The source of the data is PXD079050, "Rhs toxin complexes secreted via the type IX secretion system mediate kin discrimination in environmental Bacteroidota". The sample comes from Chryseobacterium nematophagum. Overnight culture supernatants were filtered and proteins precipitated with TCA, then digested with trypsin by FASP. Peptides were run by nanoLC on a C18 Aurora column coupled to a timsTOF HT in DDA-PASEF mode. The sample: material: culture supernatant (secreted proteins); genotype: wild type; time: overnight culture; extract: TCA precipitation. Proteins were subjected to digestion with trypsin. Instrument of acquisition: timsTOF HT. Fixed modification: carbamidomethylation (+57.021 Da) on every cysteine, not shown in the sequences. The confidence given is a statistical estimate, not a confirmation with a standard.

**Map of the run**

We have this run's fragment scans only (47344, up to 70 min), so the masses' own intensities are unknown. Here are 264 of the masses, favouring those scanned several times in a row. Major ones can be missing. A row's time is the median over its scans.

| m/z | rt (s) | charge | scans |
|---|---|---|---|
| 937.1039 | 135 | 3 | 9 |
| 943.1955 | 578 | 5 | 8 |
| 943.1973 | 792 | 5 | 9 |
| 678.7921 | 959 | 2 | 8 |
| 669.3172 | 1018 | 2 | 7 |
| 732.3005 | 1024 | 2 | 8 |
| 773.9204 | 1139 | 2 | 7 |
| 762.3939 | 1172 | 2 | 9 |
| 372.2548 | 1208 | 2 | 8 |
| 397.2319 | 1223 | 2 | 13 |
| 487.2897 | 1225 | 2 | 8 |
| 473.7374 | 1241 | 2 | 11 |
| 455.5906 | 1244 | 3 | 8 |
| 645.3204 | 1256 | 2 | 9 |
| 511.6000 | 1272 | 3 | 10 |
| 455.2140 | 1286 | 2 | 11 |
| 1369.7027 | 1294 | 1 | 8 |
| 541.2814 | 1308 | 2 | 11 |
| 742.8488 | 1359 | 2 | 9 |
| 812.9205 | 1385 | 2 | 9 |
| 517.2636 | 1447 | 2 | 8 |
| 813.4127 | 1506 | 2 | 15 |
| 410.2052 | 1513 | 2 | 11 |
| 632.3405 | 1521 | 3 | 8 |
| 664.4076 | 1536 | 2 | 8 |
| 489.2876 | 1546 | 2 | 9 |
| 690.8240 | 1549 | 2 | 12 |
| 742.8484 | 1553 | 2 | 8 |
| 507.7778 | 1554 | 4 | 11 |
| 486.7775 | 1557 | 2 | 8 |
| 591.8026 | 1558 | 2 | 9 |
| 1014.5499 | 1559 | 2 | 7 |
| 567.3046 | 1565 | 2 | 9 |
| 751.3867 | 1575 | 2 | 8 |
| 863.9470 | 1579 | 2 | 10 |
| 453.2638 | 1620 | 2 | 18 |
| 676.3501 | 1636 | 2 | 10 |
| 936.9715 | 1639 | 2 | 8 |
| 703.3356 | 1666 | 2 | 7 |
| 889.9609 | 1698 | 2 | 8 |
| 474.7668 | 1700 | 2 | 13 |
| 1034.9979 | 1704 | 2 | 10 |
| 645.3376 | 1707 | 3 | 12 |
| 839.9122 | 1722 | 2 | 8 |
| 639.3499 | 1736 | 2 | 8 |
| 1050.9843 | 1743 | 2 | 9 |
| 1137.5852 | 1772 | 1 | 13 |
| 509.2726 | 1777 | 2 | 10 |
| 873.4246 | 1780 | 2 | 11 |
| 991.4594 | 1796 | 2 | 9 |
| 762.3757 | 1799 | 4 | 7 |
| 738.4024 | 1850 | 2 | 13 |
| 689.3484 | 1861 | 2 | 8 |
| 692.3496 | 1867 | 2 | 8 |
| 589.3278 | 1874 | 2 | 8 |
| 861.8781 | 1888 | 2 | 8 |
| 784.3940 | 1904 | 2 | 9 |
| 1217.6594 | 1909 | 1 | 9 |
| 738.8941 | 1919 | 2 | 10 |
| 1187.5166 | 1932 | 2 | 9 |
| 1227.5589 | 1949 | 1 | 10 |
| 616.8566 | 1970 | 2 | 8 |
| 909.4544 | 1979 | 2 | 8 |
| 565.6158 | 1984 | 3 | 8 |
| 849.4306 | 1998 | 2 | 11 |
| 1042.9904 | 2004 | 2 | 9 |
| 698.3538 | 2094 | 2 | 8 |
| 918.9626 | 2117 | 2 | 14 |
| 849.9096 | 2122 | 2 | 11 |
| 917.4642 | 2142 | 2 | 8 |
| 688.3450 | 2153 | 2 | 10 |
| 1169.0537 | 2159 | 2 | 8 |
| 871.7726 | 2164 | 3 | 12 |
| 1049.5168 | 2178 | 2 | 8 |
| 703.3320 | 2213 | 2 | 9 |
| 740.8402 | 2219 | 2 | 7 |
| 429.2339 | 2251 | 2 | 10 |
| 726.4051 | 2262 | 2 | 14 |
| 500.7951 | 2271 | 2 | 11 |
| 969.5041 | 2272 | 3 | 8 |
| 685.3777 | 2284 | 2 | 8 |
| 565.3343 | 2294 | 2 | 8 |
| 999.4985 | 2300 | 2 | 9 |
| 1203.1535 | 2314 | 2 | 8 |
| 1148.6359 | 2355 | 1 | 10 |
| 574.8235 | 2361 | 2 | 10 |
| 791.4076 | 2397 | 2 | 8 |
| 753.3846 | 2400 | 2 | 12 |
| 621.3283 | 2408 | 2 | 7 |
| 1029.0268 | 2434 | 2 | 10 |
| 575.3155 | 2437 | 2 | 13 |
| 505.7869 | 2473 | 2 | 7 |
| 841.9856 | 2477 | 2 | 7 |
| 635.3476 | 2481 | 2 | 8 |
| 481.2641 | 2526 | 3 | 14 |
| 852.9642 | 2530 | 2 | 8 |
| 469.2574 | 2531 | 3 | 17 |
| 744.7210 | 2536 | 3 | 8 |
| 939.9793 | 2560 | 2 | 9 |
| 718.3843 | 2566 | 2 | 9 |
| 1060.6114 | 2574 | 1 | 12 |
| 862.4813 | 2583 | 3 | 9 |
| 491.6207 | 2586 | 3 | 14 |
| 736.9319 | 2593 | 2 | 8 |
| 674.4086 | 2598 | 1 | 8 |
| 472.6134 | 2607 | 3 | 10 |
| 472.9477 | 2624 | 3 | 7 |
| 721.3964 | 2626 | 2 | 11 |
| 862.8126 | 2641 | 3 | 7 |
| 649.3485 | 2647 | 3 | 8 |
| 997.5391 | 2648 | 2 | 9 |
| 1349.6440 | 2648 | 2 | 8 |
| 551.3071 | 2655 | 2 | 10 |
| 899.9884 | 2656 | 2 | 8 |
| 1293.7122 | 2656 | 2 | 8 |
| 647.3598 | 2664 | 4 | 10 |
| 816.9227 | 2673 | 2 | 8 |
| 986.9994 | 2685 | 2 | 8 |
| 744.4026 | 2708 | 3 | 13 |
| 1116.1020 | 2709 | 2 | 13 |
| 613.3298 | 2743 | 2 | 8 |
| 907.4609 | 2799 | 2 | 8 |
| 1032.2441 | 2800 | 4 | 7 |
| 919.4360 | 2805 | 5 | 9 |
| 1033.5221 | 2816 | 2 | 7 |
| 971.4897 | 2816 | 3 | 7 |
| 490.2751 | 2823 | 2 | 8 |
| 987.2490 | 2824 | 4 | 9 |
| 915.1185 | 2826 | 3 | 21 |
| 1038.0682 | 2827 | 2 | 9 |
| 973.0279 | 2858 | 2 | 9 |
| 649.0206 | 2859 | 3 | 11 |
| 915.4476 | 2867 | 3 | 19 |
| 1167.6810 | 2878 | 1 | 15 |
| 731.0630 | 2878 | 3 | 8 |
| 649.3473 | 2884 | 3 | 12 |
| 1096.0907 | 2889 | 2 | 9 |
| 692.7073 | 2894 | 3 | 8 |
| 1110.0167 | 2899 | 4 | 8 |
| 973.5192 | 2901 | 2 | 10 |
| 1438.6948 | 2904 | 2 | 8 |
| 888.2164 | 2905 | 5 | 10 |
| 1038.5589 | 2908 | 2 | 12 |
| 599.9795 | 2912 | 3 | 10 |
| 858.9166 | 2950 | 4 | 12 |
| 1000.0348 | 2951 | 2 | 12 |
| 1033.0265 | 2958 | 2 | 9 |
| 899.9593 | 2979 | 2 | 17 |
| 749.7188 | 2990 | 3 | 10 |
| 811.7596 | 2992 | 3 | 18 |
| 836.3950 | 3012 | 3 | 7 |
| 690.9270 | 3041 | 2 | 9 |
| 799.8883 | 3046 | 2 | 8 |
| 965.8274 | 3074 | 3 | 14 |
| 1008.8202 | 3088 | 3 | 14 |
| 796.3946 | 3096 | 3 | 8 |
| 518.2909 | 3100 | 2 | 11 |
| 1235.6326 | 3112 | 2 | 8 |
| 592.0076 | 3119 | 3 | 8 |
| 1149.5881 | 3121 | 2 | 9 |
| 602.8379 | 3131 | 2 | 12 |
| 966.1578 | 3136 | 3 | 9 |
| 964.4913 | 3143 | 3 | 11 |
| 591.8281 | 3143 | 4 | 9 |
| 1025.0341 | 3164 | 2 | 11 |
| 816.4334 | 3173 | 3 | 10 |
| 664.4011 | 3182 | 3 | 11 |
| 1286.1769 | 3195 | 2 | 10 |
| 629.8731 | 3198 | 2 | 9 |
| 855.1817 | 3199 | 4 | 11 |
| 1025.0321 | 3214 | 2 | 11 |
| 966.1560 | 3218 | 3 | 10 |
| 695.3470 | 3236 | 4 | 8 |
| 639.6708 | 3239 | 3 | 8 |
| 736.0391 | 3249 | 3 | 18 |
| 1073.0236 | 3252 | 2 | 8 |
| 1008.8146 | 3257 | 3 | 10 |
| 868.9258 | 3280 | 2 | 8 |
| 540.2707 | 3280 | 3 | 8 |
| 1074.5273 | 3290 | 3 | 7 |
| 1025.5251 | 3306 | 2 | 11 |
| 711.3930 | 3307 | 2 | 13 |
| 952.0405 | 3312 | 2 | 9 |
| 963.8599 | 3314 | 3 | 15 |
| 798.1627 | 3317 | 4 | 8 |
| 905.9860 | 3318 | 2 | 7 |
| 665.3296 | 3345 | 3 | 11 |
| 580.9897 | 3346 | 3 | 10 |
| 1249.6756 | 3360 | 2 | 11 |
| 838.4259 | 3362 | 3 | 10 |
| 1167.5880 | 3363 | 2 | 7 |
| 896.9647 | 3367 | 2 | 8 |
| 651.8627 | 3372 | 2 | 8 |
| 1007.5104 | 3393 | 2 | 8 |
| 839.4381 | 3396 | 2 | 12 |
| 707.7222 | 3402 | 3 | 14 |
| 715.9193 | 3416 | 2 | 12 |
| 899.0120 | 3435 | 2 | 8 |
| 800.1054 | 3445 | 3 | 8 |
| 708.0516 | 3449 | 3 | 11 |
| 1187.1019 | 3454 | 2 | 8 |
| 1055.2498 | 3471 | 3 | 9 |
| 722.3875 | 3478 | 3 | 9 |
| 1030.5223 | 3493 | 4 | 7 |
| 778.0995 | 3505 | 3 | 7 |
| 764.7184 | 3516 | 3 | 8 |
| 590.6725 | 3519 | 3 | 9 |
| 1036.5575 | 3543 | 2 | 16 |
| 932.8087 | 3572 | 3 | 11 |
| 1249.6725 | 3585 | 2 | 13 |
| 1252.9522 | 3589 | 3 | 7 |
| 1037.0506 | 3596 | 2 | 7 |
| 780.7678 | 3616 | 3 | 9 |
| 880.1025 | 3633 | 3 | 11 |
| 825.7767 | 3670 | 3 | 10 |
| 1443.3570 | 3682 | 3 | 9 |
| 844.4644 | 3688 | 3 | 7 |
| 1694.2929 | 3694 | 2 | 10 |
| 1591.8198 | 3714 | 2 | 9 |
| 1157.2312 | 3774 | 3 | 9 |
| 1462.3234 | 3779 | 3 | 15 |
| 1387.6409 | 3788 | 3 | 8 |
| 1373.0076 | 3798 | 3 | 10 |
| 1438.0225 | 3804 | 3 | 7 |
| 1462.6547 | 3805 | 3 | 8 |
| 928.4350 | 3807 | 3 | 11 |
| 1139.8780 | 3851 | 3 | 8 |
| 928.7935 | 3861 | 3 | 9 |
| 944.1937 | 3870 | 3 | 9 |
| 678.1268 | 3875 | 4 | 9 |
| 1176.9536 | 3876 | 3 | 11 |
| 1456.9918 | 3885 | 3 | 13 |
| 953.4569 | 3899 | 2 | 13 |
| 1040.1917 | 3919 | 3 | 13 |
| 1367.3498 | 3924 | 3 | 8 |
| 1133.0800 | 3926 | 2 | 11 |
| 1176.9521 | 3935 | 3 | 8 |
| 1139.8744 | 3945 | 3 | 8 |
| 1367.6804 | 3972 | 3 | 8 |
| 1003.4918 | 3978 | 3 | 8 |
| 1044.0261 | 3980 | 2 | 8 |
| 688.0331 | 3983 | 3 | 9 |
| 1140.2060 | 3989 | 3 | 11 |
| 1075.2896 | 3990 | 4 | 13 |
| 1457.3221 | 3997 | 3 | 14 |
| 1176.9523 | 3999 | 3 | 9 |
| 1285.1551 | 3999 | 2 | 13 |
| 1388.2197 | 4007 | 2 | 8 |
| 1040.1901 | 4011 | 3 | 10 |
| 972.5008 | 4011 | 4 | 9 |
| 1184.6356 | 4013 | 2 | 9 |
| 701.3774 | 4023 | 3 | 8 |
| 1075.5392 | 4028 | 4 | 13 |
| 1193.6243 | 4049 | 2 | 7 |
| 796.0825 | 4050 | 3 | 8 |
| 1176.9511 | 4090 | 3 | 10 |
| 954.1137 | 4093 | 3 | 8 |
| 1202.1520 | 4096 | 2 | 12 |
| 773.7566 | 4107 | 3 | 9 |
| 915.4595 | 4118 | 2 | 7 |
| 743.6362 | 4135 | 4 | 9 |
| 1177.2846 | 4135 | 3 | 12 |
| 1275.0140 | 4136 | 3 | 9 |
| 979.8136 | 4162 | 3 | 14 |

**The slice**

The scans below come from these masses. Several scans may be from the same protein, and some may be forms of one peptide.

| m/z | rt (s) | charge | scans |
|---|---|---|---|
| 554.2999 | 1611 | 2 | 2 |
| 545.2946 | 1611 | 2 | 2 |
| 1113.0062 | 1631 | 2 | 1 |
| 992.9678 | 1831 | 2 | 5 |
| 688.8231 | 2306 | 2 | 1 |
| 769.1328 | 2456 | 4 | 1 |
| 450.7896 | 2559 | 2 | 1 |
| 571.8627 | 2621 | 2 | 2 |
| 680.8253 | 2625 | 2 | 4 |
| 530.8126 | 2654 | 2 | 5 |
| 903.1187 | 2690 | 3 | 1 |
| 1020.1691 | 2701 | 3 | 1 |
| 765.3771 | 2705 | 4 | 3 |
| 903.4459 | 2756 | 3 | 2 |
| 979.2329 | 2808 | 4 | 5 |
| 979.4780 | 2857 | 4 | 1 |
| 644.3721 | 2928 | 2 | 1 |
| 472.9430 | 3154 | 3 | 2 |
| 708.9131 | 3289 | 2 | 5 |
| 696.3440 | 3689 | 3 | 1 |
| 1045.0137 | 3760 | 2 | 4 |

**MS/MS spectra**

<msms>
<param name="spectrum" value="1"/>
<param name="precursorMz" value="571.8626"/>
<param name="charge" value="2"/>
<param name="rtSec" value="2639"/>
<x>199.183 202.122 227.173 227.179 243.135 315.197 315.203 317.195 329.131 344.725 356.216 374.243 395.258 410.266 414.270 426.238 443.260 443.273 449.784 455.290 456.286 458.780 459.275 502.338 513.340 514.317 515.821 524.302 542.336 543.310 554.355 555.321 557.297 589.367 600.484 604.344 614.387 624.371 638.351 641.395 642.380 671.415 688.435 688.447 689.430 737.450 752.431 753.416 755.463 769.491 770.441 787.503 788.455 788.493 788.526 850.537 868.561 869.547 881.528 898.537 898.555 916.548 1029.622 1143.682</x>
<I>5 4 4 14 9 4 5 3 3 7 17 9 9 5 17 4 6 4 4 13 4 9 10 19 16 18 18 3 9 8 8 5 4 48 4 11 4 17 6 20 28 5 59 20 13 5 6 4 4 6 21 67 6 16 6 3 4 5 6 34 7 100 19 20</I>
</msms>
Fragment assignments: 374.243 [y3], 502.338 [y4], 589.367 [y5], 688.435 [y6], 344.725 [y6^2], 787.503 [y7], 916.548 [y8], 458.780 [y8^2], 1029.622 [y9], 227.173 [b2], 356.216 [b3], 455.290 [b4], 554.355 [b5], 641.395 [b6], 769.491 [b7], 868.561 [b8], 671.415 [y6-NH3], 898.537 [y8-H2O], 850.537 [b8-H2O], 199.183 [a2], 243.135 [int(LE)], 315.203 [int(VSK)], 414.270 [int(VVSK)], 443.260 [int(SKVQ)]
Rank 1: LLEVVSKVQK (99%)

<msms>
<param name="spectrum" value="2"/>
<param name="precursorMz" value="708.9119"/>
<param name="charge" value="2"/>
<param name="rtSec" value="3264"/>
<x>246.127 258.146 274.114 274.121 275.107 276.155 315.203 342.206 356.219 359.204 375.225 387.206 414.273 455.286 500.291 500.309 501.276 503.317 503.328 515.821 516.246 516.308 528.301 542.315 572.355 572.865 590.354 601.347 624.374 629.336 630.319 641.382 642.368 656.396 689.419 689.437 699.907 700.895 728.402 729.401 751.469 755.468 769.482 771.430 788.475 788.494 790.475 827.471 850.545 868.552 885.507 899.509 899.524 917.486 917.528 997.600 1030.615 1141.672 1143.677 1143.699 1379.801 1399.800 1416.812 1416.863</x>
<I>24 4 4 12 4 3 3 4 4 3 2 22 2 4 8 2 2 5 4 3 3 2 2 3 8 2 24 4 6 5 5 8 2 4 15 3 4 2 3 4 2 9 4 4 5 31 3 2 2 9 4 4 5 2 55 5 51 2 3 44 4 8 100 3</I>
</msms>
Fragment assignments: 276.155 [y2], 375.225 [y3], 503.317 [y4], 590.354 [y5], 689.419 [y6], 788.494 [y7], 917.528 [y8], 1030.615 [y9], 1143.699 [y10], 572.355 [y10^2], 274.121 [b2], 387.206 [b3], 500.291 [b4], 629.336 [b5], 728.402 [b6], 827.471 [b7], 1141.672 [b10], 258.146 [y2-H2O], 899.524 [y8-H2O], 246.127 [a2], 699.907 [precursor-H2O^2], 1416.812 [precursor], 315.203 [int(VSK)], 356.219 [int(LLE)], 414.273 [int(VVSK)], 455.286 [int(LLEV)]
Rank 1: CILLEVVSKVQ[Deamidated]K (98%)

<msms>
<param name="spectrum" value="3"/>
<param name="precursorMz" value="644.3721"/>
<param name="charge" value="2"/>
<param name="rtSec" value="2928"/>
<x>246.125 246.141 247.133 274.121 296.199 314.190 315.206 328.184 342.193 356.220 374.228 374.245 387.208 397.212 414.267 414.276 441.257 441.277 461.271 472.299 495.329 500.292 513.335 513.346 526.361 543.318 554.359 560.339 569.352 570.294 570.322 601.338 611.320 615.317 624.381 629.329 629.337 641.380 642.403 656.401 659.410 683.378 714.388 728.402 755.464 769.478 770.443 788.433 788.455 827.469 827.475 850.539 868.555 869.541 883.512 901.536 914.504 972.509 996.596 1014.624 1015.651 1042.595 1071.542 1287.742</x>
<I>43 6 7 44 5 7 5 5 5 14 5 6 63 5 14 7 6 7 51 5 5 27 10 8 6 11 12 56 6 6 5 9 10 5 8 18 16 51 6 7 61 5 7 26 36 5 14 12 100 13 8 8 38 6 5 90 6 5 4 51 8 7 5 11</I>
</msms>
Compared with scan 2, the neutral mass is about 129.08 Da lighter. Shared peaks include that scan's b2, b3, b4, b5, b6 and b7. Moved by the same mass: that scan's y3 to 246.141 (y2 here), y4 to 374.245 (y3 here), y5 to 461.271 (y4 here), y6 to 560.339 (y5 here), y7 to 659.410 (y6 here).
Fragment assignments: 246.141 [y2], 374.245 [y3], 461.271 [y4], 560.339 [y5], 659.410 [y6], 788.455 [y7], 901.536 [y8], 1014.624 [y9], 274.121 [b2], 387.208 [b3], 500.292 [b4], 629.337 [b5], 728.402 [b6], 827.469 [b7], 914.504 [b8], 1042.595 [b9], 543.318 [y5-NH3], 770.443 [y7-H2O], 883.512 [y8-H2O], 996.596 [y9-H2O], 611.320 [b5-H2O], 246.125 [a2], 472.299 [a4], 601.338 [a5], 1287.742 [precursor], 315.206 [int(VSK)], 356.220 [int(LLE)]
Rank 1: CILLEVVSKVQ (99%)

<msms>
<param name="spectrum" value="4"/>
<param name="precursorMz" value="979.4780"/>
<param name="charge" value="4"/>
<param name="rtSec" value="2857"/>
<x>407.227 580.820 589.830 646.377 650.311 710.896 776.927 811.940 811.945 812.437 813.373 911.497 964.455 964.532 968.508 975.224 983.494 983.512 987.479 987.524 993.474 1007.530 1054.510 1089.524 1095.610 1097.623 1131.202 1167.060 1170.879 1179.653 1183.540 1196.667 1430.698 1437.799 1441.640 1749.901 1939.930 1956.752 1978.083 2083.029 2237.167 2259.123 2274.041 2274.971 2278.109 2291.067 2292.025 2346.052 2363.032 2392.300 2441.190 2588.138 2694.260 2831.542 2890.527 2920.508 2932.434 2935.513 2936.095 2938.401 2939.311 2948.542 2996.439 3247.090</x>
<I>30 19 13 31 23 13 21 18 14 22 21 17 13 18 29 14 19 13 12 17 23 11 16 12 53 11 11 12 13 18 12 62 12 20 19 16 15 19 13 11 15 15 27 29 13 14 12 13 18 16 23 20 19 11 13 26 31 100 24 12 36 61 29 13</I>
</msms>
Fragment assignments: 407.227 [y3], 650.311 [y5], 813.373 [y6], 1441.640 [y12], 911.497 [b9], 1095.610 [b11], 1196.667 [b12], 1437.799 [b14], 811.945 [b16^2], 1430.698 [b29^2], 2274.971 [y21-H2O], 2588.138 [y24-H2O], 589.830 [b12-H2O^2], 710.896 [b14-NH3^2], 1749.901 [b18-NH3], 968.508 [b20-NH3^2]
Rank 1: GRPLTDIGTALTLQNAGSSVTFGTN[Deamidated]GNNTNQYNEPYK (40%); GRPLTDIGTALTLQN[Deamidated]AGSSVTFGTNGNNTNQYNEPYK (30%); GRPLTDIGTALTLQ[Deamidated]NAGSSVTFGTNGNNTNQYNEPYK (5%); GRPLTDIGTALTLQNAGSSVTFGTNGNNTNQYNEPYK selected as M+1 (5%); another sequence or form (20%)

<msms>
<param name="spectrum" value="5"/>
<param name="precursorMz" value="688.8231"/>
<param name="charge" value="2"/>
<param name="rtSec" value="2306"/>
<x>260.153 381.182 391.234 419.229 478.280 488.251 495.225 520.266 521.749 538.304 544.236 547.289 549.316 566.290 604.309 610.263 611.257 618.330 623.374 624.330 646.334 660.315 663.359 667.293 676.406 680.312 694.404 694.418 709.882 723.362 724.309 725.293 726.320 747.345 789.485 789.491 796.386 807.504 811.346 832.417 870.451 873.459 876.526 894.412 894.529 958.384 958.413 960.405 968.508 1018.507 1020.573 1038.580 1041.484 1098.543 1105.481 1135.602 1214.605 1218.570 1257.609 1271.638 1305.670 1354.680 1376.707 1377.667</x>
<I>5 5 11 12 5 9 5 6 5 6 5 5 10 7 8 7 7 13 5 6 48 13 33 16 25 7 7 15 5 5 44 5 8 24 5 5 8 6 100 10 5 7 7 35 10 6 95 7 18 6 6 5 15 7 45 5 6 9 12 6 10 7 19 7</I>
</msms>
Fragment assignments: 610.263 [y5], 667.293 [y6], 724.309 [y7], 811.346 [y8], 958.413 [y9], 1105.481 [y10], 1218.570 [y11], 660.315 [y12^2], 419.229 [b4], 566.290 [b5], 747.345 [y8-CH4SO], 894.412 [y9-CH4SO], 1041.484 [y10-CH4SO], 544.236 [y10-H2O^2], 391.234 [a4], 538.304 [a5], 680.312 [precursor-NH3^2]
Rank 1: GTLFFSGGGM[Oxidation]QMK (50%); GTLFFSGGGMQM[Oxidation]K (45%)
These differ only in where the modification sits.

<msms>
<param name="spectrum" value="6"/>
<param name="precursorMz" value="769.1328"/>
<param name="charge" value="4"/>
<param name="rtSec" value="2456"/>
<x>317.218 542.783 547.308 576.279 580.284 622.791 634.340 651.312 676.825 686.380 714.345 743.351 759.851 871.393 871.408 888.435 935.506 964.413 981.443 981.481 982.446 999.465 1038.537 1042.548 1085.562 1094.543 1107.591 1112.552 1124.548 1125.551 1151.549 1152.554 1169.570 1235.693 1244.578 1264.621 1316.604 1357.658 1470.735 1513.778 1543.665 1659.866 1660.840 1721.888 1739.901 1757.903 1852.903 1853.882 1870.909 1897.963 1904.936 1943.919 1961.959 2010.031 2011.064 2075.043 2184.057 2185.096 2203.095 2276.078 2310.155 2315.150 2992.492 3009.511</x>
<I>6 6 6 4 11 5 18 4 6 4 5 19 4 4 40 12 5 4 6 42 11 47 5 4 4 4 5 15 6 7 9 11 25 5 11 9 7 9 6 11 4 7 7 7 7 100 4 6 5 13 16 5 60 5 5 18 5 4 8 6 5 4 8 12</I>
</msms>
Fragment assignments: 317.218 [y3], 547.308 [y5], 634.340 [y6], 935.506 [y9], 1107.591 [y11], 1235.693 [y12], 1513.778 [y14], 1660.840 [y15], 1757.903 [y16], 1904.936 [y17], 1961.959 [y18], 981.481 [y18^2], 2075.043 [y19], 2203.095 [y20], 580.284 [b6], 743.351 [b7], 871.408 [b8], 999.465 [b9], 1112.552 [b10], 1169.570 [b11], 1316.604 [b12], 1739.901 [y16-H2O], 1897.963 [y18-CH4SO], 2185.096 [y20-H2O], 982.446 [b9-NH3], 1094.543 [b10-H2O], 1152.554 [b11-NH3], 576.279 [b11-H2O^2], 651.312 [int(PFYDK)]
Rank 1: AVNHGTYQQIGM[Oxidation]PFYDKTASTLSTELGK (99%)

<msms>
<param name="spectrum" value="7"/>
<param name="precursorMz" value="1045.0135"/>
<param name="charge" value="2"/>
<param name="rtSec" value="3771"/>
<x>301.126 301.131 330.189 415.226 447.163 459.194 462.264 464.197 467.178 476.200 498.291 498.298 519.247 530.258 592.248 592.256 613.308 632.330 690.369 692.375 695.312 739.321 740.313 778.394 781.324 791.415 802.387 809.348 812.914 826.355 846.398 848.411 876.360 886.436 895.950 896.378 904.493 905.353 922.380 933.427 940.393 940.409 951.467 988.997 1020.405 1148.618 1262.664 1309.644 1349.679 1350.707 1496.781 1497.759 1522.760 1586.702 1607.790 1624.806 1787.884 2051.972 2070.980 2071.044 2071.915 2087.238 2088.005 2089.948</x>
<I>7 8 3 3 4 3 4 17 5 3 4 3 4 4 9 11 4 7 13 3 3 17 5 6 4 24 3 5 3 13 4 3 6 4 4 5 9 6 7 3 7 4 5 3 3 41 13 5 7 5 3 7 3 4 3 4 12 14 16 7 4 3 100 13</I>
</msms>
Fragment assignments: 462.264 [y4], 690.369 [y6], 791.415 [y7], 904.493 [y8], 1148.618 [y10], 1262.664 [y11], 1349.679 [y12], 1496.781 [y13], 1624.806 [y14], 812.914 [y14^2], 1787.884 [y15], 301.131 [b2], 464.197 [b3], 592.248 [b4], 739.321 [b5], 826.355 [b6], 940.393 [b7], 1607.790 [y14-NH3], 447.163 [b3-NH3], 922.380 [b7-H2O], 1020.405 [b8-NH3], 2088.005 [precursor]
Rank 1: NWYQFSNPFLTN[Deamidated]LDLSK selected as M+1 (90%)

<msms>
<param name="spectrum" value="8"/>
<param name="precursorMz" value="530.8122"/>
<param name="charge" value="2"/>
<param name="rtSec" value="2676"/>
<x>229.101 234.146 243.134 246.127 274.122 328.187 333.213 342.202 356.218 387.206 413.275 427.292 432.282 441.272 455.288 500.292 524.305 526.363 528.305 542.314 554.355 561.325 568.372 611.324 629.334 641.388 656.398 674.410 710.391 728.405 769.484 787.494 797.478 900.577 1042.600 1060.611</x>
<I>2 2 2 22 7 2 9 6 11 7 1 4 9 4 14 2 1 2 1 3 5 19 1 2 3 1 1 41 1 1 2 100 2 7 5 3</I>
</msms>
Against scan 3, this peptide measures about 227.12 Da lighter. The peaks in common include scan 3's b2, b3, b4, b5 and b6. Shifted by that mass: that scan's y4 to 234.146 (y2 here), y5 to 333.213 (y3 here), y6 to 432.282 (y4 here), y7 to 561.325 (y5 here), y8 to 674.410 (y6 here).
Fragment assignments: 234.146 [y2], 333.213 [y3], 432.282 [y4], 561.325 [y5], 674.410 [y6], 787.494 [y7], 900.577 [y8], 274.122 [b2], 387.206 [b3], 500.292 [b4], 629.334 [b5], 728.405 [b6], 656.398 [y6-H2O], 769.484 [y7-H2O], 611.324 [b5-H2O], 710.391 [b6-H2O], 246.127 [a2], 1060.611 [precursor], 243.134 [int(LE)], 328.187 [int(EVV)], 342.202 [int(LEV)], 356.218 [int(LLE)], 441.272 [int(LEVV)], 455.288 [int(LLEV)]
Rank 1: CILLEVVSK (99%)

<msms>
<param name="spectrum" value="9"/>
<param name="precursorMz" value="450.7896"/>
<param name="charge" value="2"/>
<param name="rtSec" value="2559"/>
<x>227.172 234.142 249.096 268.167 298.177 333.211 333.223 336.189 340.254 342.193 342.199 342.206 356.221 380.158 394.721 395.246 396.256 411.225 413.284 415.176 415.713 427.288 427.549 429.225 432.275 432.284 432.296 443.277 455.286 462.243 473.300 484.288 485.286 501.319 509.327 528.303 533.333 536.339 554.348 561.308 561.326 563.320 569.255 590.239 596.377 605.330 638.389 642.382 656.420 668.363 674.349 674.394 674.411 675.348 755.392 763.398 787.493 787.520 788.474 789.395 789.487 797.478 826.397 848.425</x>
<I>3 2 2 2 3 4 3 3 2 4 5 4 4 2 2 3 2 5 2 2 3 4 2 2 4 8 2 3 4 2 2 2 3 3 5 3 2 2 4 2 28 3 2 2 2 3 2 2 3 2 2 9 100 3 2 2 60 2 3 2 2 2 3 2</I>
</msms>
Against scan 8, this peptide measures about 160.05 Da lighter. Recurring here: that scan's y2, y3, y4, y5, y6 and y7. Shifted by that mass: scan 8's b4 to 340.254 (b3 here).
Fragment assignments: 234.142 [y2], 333.211 [y3], 432.284 [y4], 561.326 [y5], 674.411 [y6], 787.493 [y7], 227.172 [b2], 340.254 [b3], 342.199 [int(LEV)], 455.286 [int(LLEV)]
Rank 1: ILLEVVSK (99%)

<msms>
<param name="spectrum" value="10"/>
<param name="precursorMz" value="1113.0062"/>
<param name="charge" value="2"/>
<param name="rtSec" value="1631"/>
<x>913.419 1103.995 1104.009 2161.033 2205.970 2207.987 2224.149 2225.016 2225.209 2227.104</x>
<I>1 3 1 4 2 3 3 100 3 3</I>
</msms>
Fragment assignments: 913.419 [y9], 1104.009 [precursor-H2O^2], 2225.016 [precursor]
Rank 1: GTGTVENHGNVM[Oxidation]VAGTSTDSFK (60%); another sequence or form (40%)

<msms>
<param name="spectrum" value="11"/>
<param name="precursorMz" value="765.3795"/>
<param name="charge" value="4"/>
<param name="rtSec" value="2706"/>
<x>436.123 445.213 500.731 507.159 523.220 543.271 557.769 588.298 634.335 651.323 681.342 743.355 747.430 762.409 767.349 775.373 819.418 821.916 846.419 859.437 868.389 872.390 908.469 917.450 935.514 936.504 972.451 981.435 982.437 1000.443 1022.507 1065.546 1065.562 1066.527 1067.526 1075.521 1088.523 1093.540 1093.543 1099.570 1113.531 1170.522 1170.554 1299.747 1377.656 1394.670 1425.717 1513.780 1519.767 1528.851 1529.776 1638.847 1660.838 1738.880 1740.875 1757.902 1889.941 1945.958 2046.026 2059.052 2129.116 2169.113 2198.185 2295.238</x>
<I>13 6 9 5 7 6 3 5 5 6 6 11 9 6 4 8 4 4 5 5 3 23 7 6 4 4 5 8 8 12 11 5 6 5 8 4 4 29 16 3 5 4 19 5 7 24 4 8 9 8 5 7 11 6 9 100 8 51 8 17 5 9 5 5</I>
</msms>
Relative to scan 6, the neutral mass is about 15.01 Da lighter. Shared peaks include that scan's b7, y6, y9, y14, y15 and y16.
Fragment assignments: 634.335 [y6], 747.430 [y7], 935.514 [y9], 1513.780 [y14], 1660.838 [y15], 1757.902 [y16], 1945.958 [y18], 2059.052 [y19], 743.355 [b7], 872.390 [b8], 1000.443 [b9], 500.731 [b9^2], 1113.531 [b10], 1170.554 [b11], 821.916 [y15-H2O^2], 1740.875 [y16-NH3], 2169.113 [y20-H2O], 982.437 [b9-H2O], 972.451 [a9], 523.220 [int(PFYD)]
Rank 1: AVNHGTYQ[Deamidated]QIGMPFYDKTASTLSTELGK (80%); AVN[Deamidated]HGTYQQIGMPFYDKTASTLSTELGK (5%); another sequence or form (15%)
These differ only in where the modification sits.

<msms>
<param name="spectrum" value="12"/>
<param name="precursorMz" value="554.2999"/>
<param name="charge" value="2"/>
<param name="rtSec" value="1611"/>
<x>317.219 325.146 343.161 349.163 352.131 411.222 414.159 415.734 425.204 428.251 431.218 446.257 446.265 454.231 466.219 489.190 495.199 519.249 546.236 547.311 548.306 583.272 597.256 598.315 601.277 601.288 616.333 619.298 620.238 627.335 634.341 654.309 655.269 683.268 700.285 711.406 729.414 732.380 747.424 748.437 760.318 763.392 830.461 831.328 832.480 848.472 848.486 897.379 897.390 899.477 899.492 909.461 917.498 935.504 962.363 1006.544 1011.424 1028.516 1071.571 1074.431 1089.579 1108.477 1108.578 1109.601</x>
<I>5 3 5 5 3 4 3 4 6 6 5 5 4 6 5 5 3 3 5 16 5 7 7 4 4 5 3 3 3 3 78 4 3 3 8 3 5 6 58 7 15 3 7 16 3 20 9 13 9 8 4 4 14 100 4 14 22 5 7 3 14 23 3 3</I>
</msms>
Relative to scan 6, this peptide measures about 1965.92 Da lighter. Shared peaks include scan 6's y3, y5, y6 and y9.
Fragment assignments: 317.219 [y3], 446.265 [y4], 547.311 [y5], 634.341 [y6], 747.424 [y7], 848.472 [y8], 935.504 [y9], 1006.544 [y10], 428.251 [y4-H2O], 616.333 [y6-H2O], 729.414 [y7-H2O], 830.461 [y8-H2O], 415.734 [y8-H2O^2], 917.498 [y9-H2O], 343.161 [b4-H2O], 431.218 [int(LSTE)]
Rank 1: TASTLSTELGK (99%)

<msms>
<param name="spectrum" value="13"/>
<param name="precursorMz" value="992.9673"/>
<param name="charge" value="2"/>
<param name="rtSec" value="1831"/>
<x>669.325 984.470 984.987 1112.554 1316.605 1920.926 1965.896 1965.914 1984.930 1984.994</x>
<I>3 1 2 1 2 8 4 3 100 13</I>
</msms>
Relative to scan 6, the neutral mass is about 1088.58 Da lighter. Shared peaks include that scan's b10 and b12. Moved by the same mass: scan 6's y16 to 669.325 (y5 here).
Fragment assignments: 669.325 [y5], 1112.554 [b10], 1316.605 [b12], 984.470 [precursor-NH3^2], 1984.930 [precursor]
Rank 1: AVNHGTYQQIGM[Oxidation]PFYDK (60%); another sequence or form (40%)

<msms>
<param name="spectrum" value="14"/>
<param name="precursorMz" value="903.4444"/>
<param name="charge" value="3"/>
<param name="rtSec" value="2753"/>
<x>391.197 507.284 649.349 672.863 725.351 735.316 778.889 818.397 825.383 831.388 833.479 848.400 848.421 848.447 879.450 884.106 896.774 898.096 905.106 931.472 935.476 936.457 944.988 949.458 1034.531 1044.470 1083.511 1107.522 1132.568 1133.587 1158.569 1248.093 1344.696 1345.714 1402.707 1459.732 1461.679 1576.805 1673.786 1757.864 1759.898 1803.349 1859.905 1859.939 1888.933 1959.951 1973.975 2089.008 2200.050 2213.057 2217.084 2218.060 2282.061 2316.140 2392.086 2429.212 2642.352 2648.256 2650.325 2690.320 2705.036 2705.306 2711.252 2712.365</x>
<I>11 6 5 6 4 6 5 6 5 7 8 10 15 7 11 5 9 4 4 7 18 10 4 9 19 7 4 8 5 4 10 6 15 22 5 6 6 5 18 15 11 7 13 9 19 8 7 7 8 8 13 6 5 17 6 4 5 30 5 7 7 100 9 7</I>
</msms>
Fragment assignments: 507.284 [y5], 848.447 [y8], 935.476 [y9], 1034.531 [y10], 1344.696 [y13], 672.863 [y13^2], 1459.732 [y14], 1973.975 [y18], 848.421 [b7], 949.458 [b8], 1461.679 [b12], 778.889 [y15-NH3^2], 831.388 [b7-NH3]
Rank 1: YSQNELLTWNN[Deamidated]PNVVSQNVTTASK (70%); YSQNELLTWNNPNVVSQNVTTASK selected as M+1 (10%); YSQNELLTWN[Deamidated]NPNVVSQNVTTASK (5%)

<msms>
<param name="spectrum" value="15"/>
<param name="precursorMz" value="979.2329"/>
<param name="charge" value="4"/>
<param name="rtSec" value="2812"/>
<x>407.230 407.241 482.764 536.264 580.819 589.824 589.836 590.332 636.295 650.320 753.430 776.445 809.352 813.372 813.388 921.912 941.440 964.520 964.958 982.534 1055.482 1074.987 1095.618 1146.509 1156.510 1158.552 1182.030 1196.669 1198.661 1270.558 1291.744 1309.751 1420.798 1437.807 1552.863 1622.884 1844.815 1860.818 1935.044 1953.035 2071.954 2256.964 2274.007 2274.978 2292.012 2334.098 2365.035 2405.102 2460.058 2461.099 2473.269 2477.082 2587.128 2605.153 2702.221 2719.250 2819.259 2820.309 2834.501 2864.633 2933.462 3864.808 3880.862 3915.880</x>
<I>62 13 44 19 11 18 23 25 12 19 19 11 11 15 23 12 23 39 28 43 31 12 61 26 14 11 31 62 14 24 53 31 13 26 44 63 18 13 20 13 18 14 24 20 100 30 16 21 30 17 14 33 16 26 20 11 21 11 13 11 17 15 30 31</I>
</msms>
Fragment assignments: 407.230 [y3], 536.264 [y4], 650.320 [y5], 813.372 [y6], 941.440 [y7], 1055.482 [y8], 1156.510 [y9], 1270.558 [y10], 1860.818 [y16], 2292.012 [y21], 1146.509 [y21^2], 1182.030 [y22^2], 2477.082 [y23], 2605.153 [y24], 2819.259 [y26], 753.430 [b7], 982.534 [b10], 1095.618 [b11], 1196.669 [b12], 1309.751 [b13], 1437.807 [b14], 1622.884 [b16], 1953.035 [b20], 2473.269 [b25], 921.912 [y16-H2O^2], 2274.007 [y21-H2O], 2274.978 [y21-NH3], 2460.058 [y23-NH3], 2587.128 [y24-H2O], 407.241 [b4-NH3], 964.520 [b10-H2O], 482.764 [b10-H2O^2], 589.836 [b12-H2O^2], 590.332 [b12-NH3^2], 1291.744 [b13-H2O], 1420.798 [b14-NH3], 1935.044 [b20-H2O]
Rank 1: GRPLTDIGTALTLQNAGSSVTFGTNGNNTNQYNEPYK (99%)

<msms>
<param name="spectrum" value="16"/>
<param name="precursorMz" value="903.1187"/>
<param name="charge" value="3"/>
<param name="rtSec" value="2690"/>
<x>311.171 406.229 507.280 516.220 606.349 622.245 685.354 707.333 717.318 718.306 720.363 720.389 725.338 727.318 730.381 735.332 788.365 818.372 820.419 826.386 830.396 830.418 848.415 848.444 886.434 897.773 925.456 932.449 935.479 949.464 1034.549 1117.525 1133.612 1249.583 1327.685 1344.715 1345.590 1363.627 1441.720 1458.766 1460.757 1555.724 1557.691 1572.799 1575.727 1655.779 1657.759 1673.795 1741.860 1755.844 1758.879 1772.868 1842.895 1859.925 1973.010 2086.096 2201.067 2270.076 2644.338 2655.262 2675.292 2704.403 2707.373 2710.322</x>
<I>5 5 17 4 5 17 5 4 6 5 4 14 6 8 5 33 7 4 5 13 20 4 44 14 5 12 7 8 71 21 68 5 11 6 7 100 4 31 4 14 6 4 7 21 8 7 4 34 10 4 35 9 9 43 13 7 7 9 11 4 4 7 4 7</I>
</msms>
Fragment assignments: 406.229 [y4], 507.280 [y5], 606.349 [y6], 720.389 [y7], 848.444 [y8], 935.479 [y9], 1034.549 [y10], 1133.612 [y11], 1344.715 [y13], 1458.766 [y14], 1572.799 [y15], 1758.879 [y16], 1973.010 [y18], 2086.096 [y19], 622.245 [b5], 735.332 [b6], 848.415 [b7], 949.464 [b8], 1249.583 [b10], 1363.627 [b11], 1673.795 [b14], 1772.868 [b15], 2201.067 [b19], 1327.685 [y13-NH3], 1441.720 [y14-NH3], 1741.860 [y16-NH3], 717.318 [b6-H2O], 718.306 [b6-NH3], 1117.525 [b9-H2O], 1557.691 [b13-NH3], 1655.779 [b14-H2O], 1755.844 [b15-NH3], 707.333 [a6], 820.419 [a7], 311.171 [int(PNV)], 516.220 [int(TWNN)]
Rank 1: YSQNELLTWNNPNVVSQNVTTASK (99%)

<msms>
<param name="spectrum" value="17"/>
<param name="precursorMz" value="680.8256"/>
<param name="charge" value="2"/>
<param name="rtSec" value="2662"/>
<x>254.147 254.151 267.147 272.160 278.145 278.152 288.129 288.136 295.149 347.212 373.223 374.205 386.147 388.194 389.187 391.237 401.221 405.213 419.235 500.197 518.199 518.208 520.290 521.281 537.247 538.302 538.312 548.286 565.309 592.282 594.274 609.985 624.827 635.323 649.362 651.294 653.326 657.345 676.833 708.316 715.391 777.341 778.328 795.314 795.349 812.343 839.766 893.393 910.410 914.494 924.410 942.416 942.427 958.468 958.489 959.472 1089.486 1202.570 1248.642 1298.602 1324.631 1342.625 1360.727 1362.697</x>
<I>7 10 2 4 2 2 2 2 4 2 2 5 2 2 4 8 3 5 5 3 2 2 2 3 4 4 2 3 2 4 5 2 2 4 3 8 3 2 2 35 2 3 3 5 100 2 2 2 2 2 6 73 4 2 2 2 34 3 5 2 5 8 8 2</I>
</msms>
Fragment assignments: 278.152 [y2], 537.247 [y4], 594.274 [y5], 651.294 [y6], 708.316 [y7], 795.349 [y8], 942.416 [y9], 1089.486 [y10], 1202.570 [y11], 272.160 [b3], 653.326 [b6], 389.187 [y3-NH3], 777.341 [y8-H2O], 778.328 [y8-NH3], 924.410 [y9-H2O], 254.151 [b3-H2O], 401.221 [b4-H2O], 548.286 [b5-H2O], 635.323 [b6-H2O]
Rank 1: GTLFFSGGGMQMK (99%)

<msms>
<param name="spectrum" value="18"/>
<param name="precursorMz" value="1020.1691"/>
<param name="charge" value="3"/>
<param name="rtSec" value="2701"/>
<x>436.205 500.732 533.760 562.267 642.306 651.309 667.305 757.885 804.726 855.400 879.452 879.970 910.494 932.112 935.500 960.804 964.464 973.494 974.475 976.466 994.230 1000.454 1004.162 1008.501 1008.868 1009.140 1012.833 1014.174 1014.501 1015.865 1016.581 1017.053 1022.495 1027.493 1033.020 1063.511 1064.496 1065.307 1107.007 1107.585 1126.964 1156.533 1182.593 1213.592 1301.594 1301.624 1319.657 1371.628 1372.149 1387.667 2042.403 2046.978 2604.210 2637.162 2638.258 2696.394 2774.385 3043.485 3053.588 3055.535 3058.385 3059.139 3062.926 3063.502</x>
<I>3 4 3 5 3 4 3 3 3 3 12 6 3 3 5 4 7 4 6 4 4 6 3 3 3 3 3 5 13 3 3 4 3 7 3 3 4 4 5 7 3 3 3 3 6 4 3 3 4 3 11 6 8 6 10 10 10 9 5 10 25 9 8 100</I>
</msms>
Against scan 6, this peptide measures about 15.02 Da lighter. Recurring here: that scan's y9 and y11. Moved by the same mass: that scan's b12 to 1301.594.
Fragment assignments: 935.500 [y9], 1107.585 [y11], 879.452 [y16^2], 973.494 [y18^2], 2774.385 [y25], 1387.667 [y25^2], 436.205 [b8^2], 1000.454 [b9], 500.732 [b9^2], 1301.594 [b12], 651.309 [b12^2], 976.466 [b17^2], 1156.533 [b21^2], 1371.628 [b25^2], 964.464 [y18-H2O^2], 562.267 [b6-H2O], 642.306 [b12-H2O^2], 1014.174 [precursor-H2O^3], 1014.501 [precursor-NH3^3]
Rank 1: AVNHGTYQQ[Deamidated]IGMPFYDKTASTLSTELGK (65%); AVNHGTYQ[Deamidated]QIGMPFYDKTASTLSTELGK (20%)
These differ only in where the modification sits.

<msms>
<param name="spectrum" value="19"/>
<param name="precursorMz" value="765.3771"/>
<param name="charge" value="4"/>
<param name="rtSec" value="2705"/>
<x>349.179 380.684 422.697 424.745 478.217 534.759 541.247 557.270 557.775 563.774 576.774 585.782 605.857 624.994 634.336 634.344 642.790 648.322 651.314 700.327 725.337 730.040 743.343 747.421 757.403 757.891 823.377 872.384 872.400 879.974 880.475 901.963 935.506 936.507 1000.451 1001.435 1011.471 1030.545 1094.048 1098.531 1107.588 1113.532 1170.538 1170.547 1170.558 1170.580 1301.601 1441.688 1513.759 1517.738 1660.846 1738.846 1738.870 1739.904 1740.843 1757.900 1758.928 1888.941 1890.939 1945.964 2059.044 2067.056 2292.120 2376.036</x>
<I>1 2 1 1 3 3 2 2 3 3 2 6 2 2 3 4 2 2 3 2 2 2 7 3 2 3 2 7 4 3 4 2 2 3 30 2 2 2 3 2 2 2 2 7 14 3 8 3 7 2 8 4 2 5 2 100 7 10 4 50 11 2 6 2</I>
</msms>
Relative to scan 6, the neutral mass is about 15.02 Da lighter. The peaks in common include scan 6's b7, y6, y9, y11, y14, y15 and y16. Moved by the same mass: that scan's b12 to 1301.601.
Fragment assignments: 634.344 [y6], 747.421 [y7], 424.745 [y8^2], 935.506 [y9], 1107.588 [y11], 1513.759 [y14], 757.403 [y14^2], 1660.846 [y15], 1757.900 [y16], 1888.941 [y17], 1945.964 [y18], 2059.044 [y19], 1094.048 [y20^2], 743.343 [b7], 872.384 [b8], 1000.451 [b9], 1113.532 [b10], 557.270 [b10^2], 1170.558 [b11], 585.782 [b11^2], 1301.601 [b12], 651.314 [b17^3], 1739.904 [y16-H2O], 725.337 [b7-H2O], 576.774 [b11-H2O^2], 642.790 [b12-NH3^2]
Rank 1: AVNHGTYQ[Deamidated]QIGMPFYDKTASTLSTELGK (85%); another sequence or form (15%)

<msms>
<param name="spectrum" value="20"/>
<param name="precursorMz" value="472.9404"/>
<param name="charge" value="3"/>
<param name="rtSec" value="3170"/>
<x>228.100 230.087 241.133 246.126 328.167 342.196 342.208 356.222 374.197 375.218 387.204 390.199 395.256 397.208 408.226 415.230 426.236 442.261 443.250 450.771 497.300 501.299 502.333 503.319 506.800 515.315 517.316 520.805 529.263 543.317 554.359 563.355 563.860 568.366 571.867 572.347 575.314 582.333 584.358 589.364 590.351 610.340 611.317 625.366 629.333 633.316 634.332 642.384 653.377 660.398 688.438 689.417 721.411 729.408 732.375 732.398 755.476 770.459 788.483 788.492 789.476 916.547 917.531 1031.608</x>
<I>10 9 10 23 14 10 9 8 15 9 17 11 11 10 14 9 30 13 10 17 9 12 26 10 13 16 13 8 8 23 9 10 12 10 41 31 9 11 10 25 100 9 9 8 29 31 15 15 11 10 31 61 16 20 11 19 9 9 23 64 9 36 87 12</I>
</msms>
The same neutral mass as scan 2, at another charge, but 2 min earlier. The peaks in common include scan 2's b5, y3, y4, y5, y6, y7, y8 and y10^2.
Fragment assignments: 375.218 [y3], 503.319 [y4], 590.351 [y5], 689.417 [y6], 788.492 [y7], 917.531 [y8], 572.347 [y10^2], 387.204 [b3], 629.333 [b5], 506.800 [y9-H2O^2], 563.355 [y10-H2O^2], 611.317 [b5-H2O], 246.126 [a2], 563.860 [y10-H2O^2 13C]
Rank 1: CILLEVVSKVQ[Deamidated]K (95%)

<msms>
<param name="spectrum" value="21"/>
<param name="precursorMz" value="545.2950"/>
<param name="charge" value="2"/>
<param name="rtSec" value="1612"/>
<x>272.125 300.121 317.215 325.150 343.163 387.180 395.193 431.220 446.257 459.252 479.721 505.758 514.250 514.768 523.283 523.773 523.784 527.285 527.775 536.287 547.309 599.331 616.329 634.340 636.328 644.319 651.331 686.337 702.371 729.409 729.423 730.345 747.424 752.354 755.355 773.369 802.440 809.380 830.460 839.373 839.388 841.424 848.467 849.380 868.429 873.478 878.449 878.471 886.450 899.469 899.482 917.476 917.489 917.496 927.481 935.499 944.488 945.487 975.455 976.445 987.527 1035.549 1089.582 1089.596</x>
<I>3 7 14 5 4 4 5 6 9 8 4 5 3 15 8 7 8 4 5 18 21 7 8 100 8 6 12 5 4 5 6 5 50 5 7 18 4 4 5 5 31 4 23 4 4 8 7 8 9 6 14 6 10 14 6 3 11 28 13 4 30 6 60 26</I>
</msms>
Relative to scan 12, this peptide measures about 18.01 Da lighter. Shared peaks include that scan's y3, y4, y5, y6, y7 and y8. Shifted by that mass: that scan's y9 to 917.496.
Fragment assignments: 317.215 [y3], 446.257 [y4], 547.309 [y5], 634.340 [y6], 747.424 [y7], 848.467 [y8], 917.496 [y9], 459.252 [y9^2], 343.163 [b4], 644.319 [b7], 773.369 [b8], 886.450 [b9], 616.329 [y6-H2O], 729.409 [y7-H2O], 830.460 [y8-H2O], 899.482 [y9-H2O], 325.150 [b4-H2O], 755.355 [b8-H2O], 868.429 [b9-H2O], 536.287 [precursor-H2O^2], 1089.582 [precursor]
Rank 1: TAS[Dehydrated]TLSTELGK (60%); TAST[Dehydrated]LSTELGK (25%)
These differ only in where the modification sits.

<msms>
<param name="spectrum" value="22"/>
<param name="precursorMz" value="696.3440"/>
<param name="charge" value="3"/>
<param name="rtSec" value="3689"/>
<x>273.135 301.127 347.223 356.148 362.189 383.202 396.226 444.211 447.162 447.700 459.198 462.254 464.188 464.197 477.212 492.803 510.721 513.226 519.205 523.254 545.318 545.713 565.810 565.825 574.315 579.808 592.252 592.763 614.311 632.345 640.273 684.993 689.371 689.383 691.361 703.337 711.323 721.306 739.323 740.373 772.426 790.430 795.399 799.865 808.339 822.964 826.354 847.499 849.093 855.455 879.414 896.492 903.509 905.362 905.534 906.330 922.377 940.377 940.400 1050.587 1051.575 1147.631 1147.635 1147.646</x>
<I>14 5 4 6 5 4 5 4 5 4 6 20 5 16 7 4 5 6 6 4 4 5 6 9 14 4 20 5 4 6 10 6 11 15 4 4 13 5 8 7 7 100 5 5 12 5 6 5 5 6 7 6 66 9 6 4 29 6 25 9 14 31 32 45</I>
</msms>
Fragment assignments: 347.223 [y3], 462.254 [y4], 689.383 [y6], 790.430 [y7], 903.509 [y8], 1050.587 [y9], 1147.635 [y10], 574.315 [y10^2], 301.127 [b2], 464.197 [b3], 592.252 [b4], 739.323 [b5], 826.354 [b6], 940.400 [b7], 772.426 [y7-H2O], 565.810 [y10-NH3^2], 447.162 [b3-NH3], 721.306 [b5-H2O], 808.339 [b6-H2O], 922.377 [b7-H2O], 273.135 [a2], 711.323 [a5], 444.211 [int(TNLD)], 477.212 [int(QFSN)]
Rank 1: NWYQFSNPFLTNLDLSK (99%)

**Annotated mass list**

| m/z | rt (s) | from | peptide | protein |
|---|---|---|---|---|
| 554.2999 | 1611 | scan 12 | TASTLSTELGK | T9SS C-terminal target domain-containing protein (A0A3M7LCL1) |
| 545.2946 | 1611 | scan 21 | TAS[Dehydrated]TLSTELGK (site uncertain) | T9SS C-terminal target domain-containing protein (A0A3M7LCL1) |
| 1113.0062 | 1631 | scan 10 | GTGTVENHGNVM[Oxidation]VAGTSTDSFK (uncertain) | T9SS C-terminal target domain-containing protein (A0A3M7LCL1), if the peptide is right |
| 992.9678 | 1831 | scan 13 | AVNHGTYQQIGM[Oxidation]PFYDK (uncertain) | T9SS C-terminal target domain-containing protein (A0A3M7LCL1), if the peptide is right |
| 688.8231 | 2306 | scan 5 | GTLFFSGGGM[Oxidation]QMK (site uncertain) | T9SS C-terminal target domain-containing protein (A0A3M7LCL1) |
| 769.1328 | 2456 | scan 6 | AVNHGTYQQIGM[Oxidation]PFYDKTASTLSTELGK | T9SS C-terminal target domain-containing protein (A0A3M7LCL1) |
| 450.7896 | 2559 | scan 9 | ILLEVVSK | DUF4377 domain-containing protein (A0A3M7LC77) |
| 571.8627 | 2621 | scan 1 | LLEVVSKVQK | DUF4377 domain-containing protein (A0A3M7LC77) |
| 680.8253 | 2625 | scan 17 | GTLFFSGGGMQMK | T9SS C-terminal target domain-containing protein (A0A3M7LCL1) |
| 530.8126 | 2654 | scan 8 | CILLEVVSK | DUF4377 domain-containing protein (A0A3M7LC77) |
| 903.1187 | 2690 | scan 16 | YSQNELLTWNNPNVVSQNVTTASK | T9SS C-terminal target domain-containing protein (A0A3M7LCL1) |
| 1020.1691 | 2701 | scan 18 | AVNHGTYQQ[Deamidated]IGMPFYDKTASTLSTELGK (site uncertain) | T9SS C-terminal target domain-containing protein (A0A3M7LCL1) |
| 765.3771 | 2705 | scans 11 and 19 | AVNHGTYQ[Deamidated]QIGMPFYDKTASTLSTELGK | T9SS C-terminal target domain-containing protein (A0A3M7LCL1) |
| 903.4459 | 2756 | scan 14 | YSQNELLTWNN[Deamidated]PNVVSQNVTTASK (modification uncertain) | T9SS C-terminal target domain-containing protein (A0A3M7LCL1) |
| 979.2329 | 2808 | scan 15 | GRPLTDIGTALTLQNAGSSVTFGTNGNNTNQYNEPYK | T9SS C-terminal target domain-containing protein (A0A3M7LCL1) |
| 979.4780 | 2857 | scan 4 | GRPLTDIGTALTLQNAGSSVTFGTN[Deamidated]GNNTNQYNEPYK (modification uncertain) | T9SS C-terminal target domain-containing protein (A0A3M7LCL1) |
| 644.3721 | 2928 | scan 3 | CILLEVVSKVQ | DUF4377 domain-containing protein (A0A3M7LC77) |
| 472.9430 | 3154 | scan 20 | CILLEVVSKVQ[Deamidated]K | DUF4377 domain-containing protein (A0A3M7LC77) |
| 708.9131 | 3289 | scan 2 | CILLEVVSKVQ[Deamidated]K | DUF4377 domain-containing protein (A0A3M7LC77) |
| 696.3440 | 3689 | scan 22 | NWYQFSNPFLTNLDLSK | T9SS C-terminal target domain-containing protein (A0A3M7LCL1) |
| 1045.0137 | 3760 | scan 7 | NWYQFSNPFLTN[Deamidated]LDLSK selected as M+1 | T9SS C-terminal target domain-containing protein (A0A3M7LCL1) |

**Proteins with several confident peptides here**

- Scans 1, 2, 3, 8, 9 and 20: 5 peptides of DUF4377 domain-containing protein (D1632_13640, A0A3M7LC77). These scans cover residues 60-71 of its 71 residues.
- Scans 4, 5, 6, 7, 11, 12, 14, 15, 16, 17, 18, 19, 21 and 22: 6 peptides of T9SS C-terminal target domain-containing protein (D1632_04700, A0A3M7LCL1). These scans cover residues 37-49, 138-165, 172-195, 224-260 and 283-299 of its 653 residues. Scans 10 and 13 may belong here too.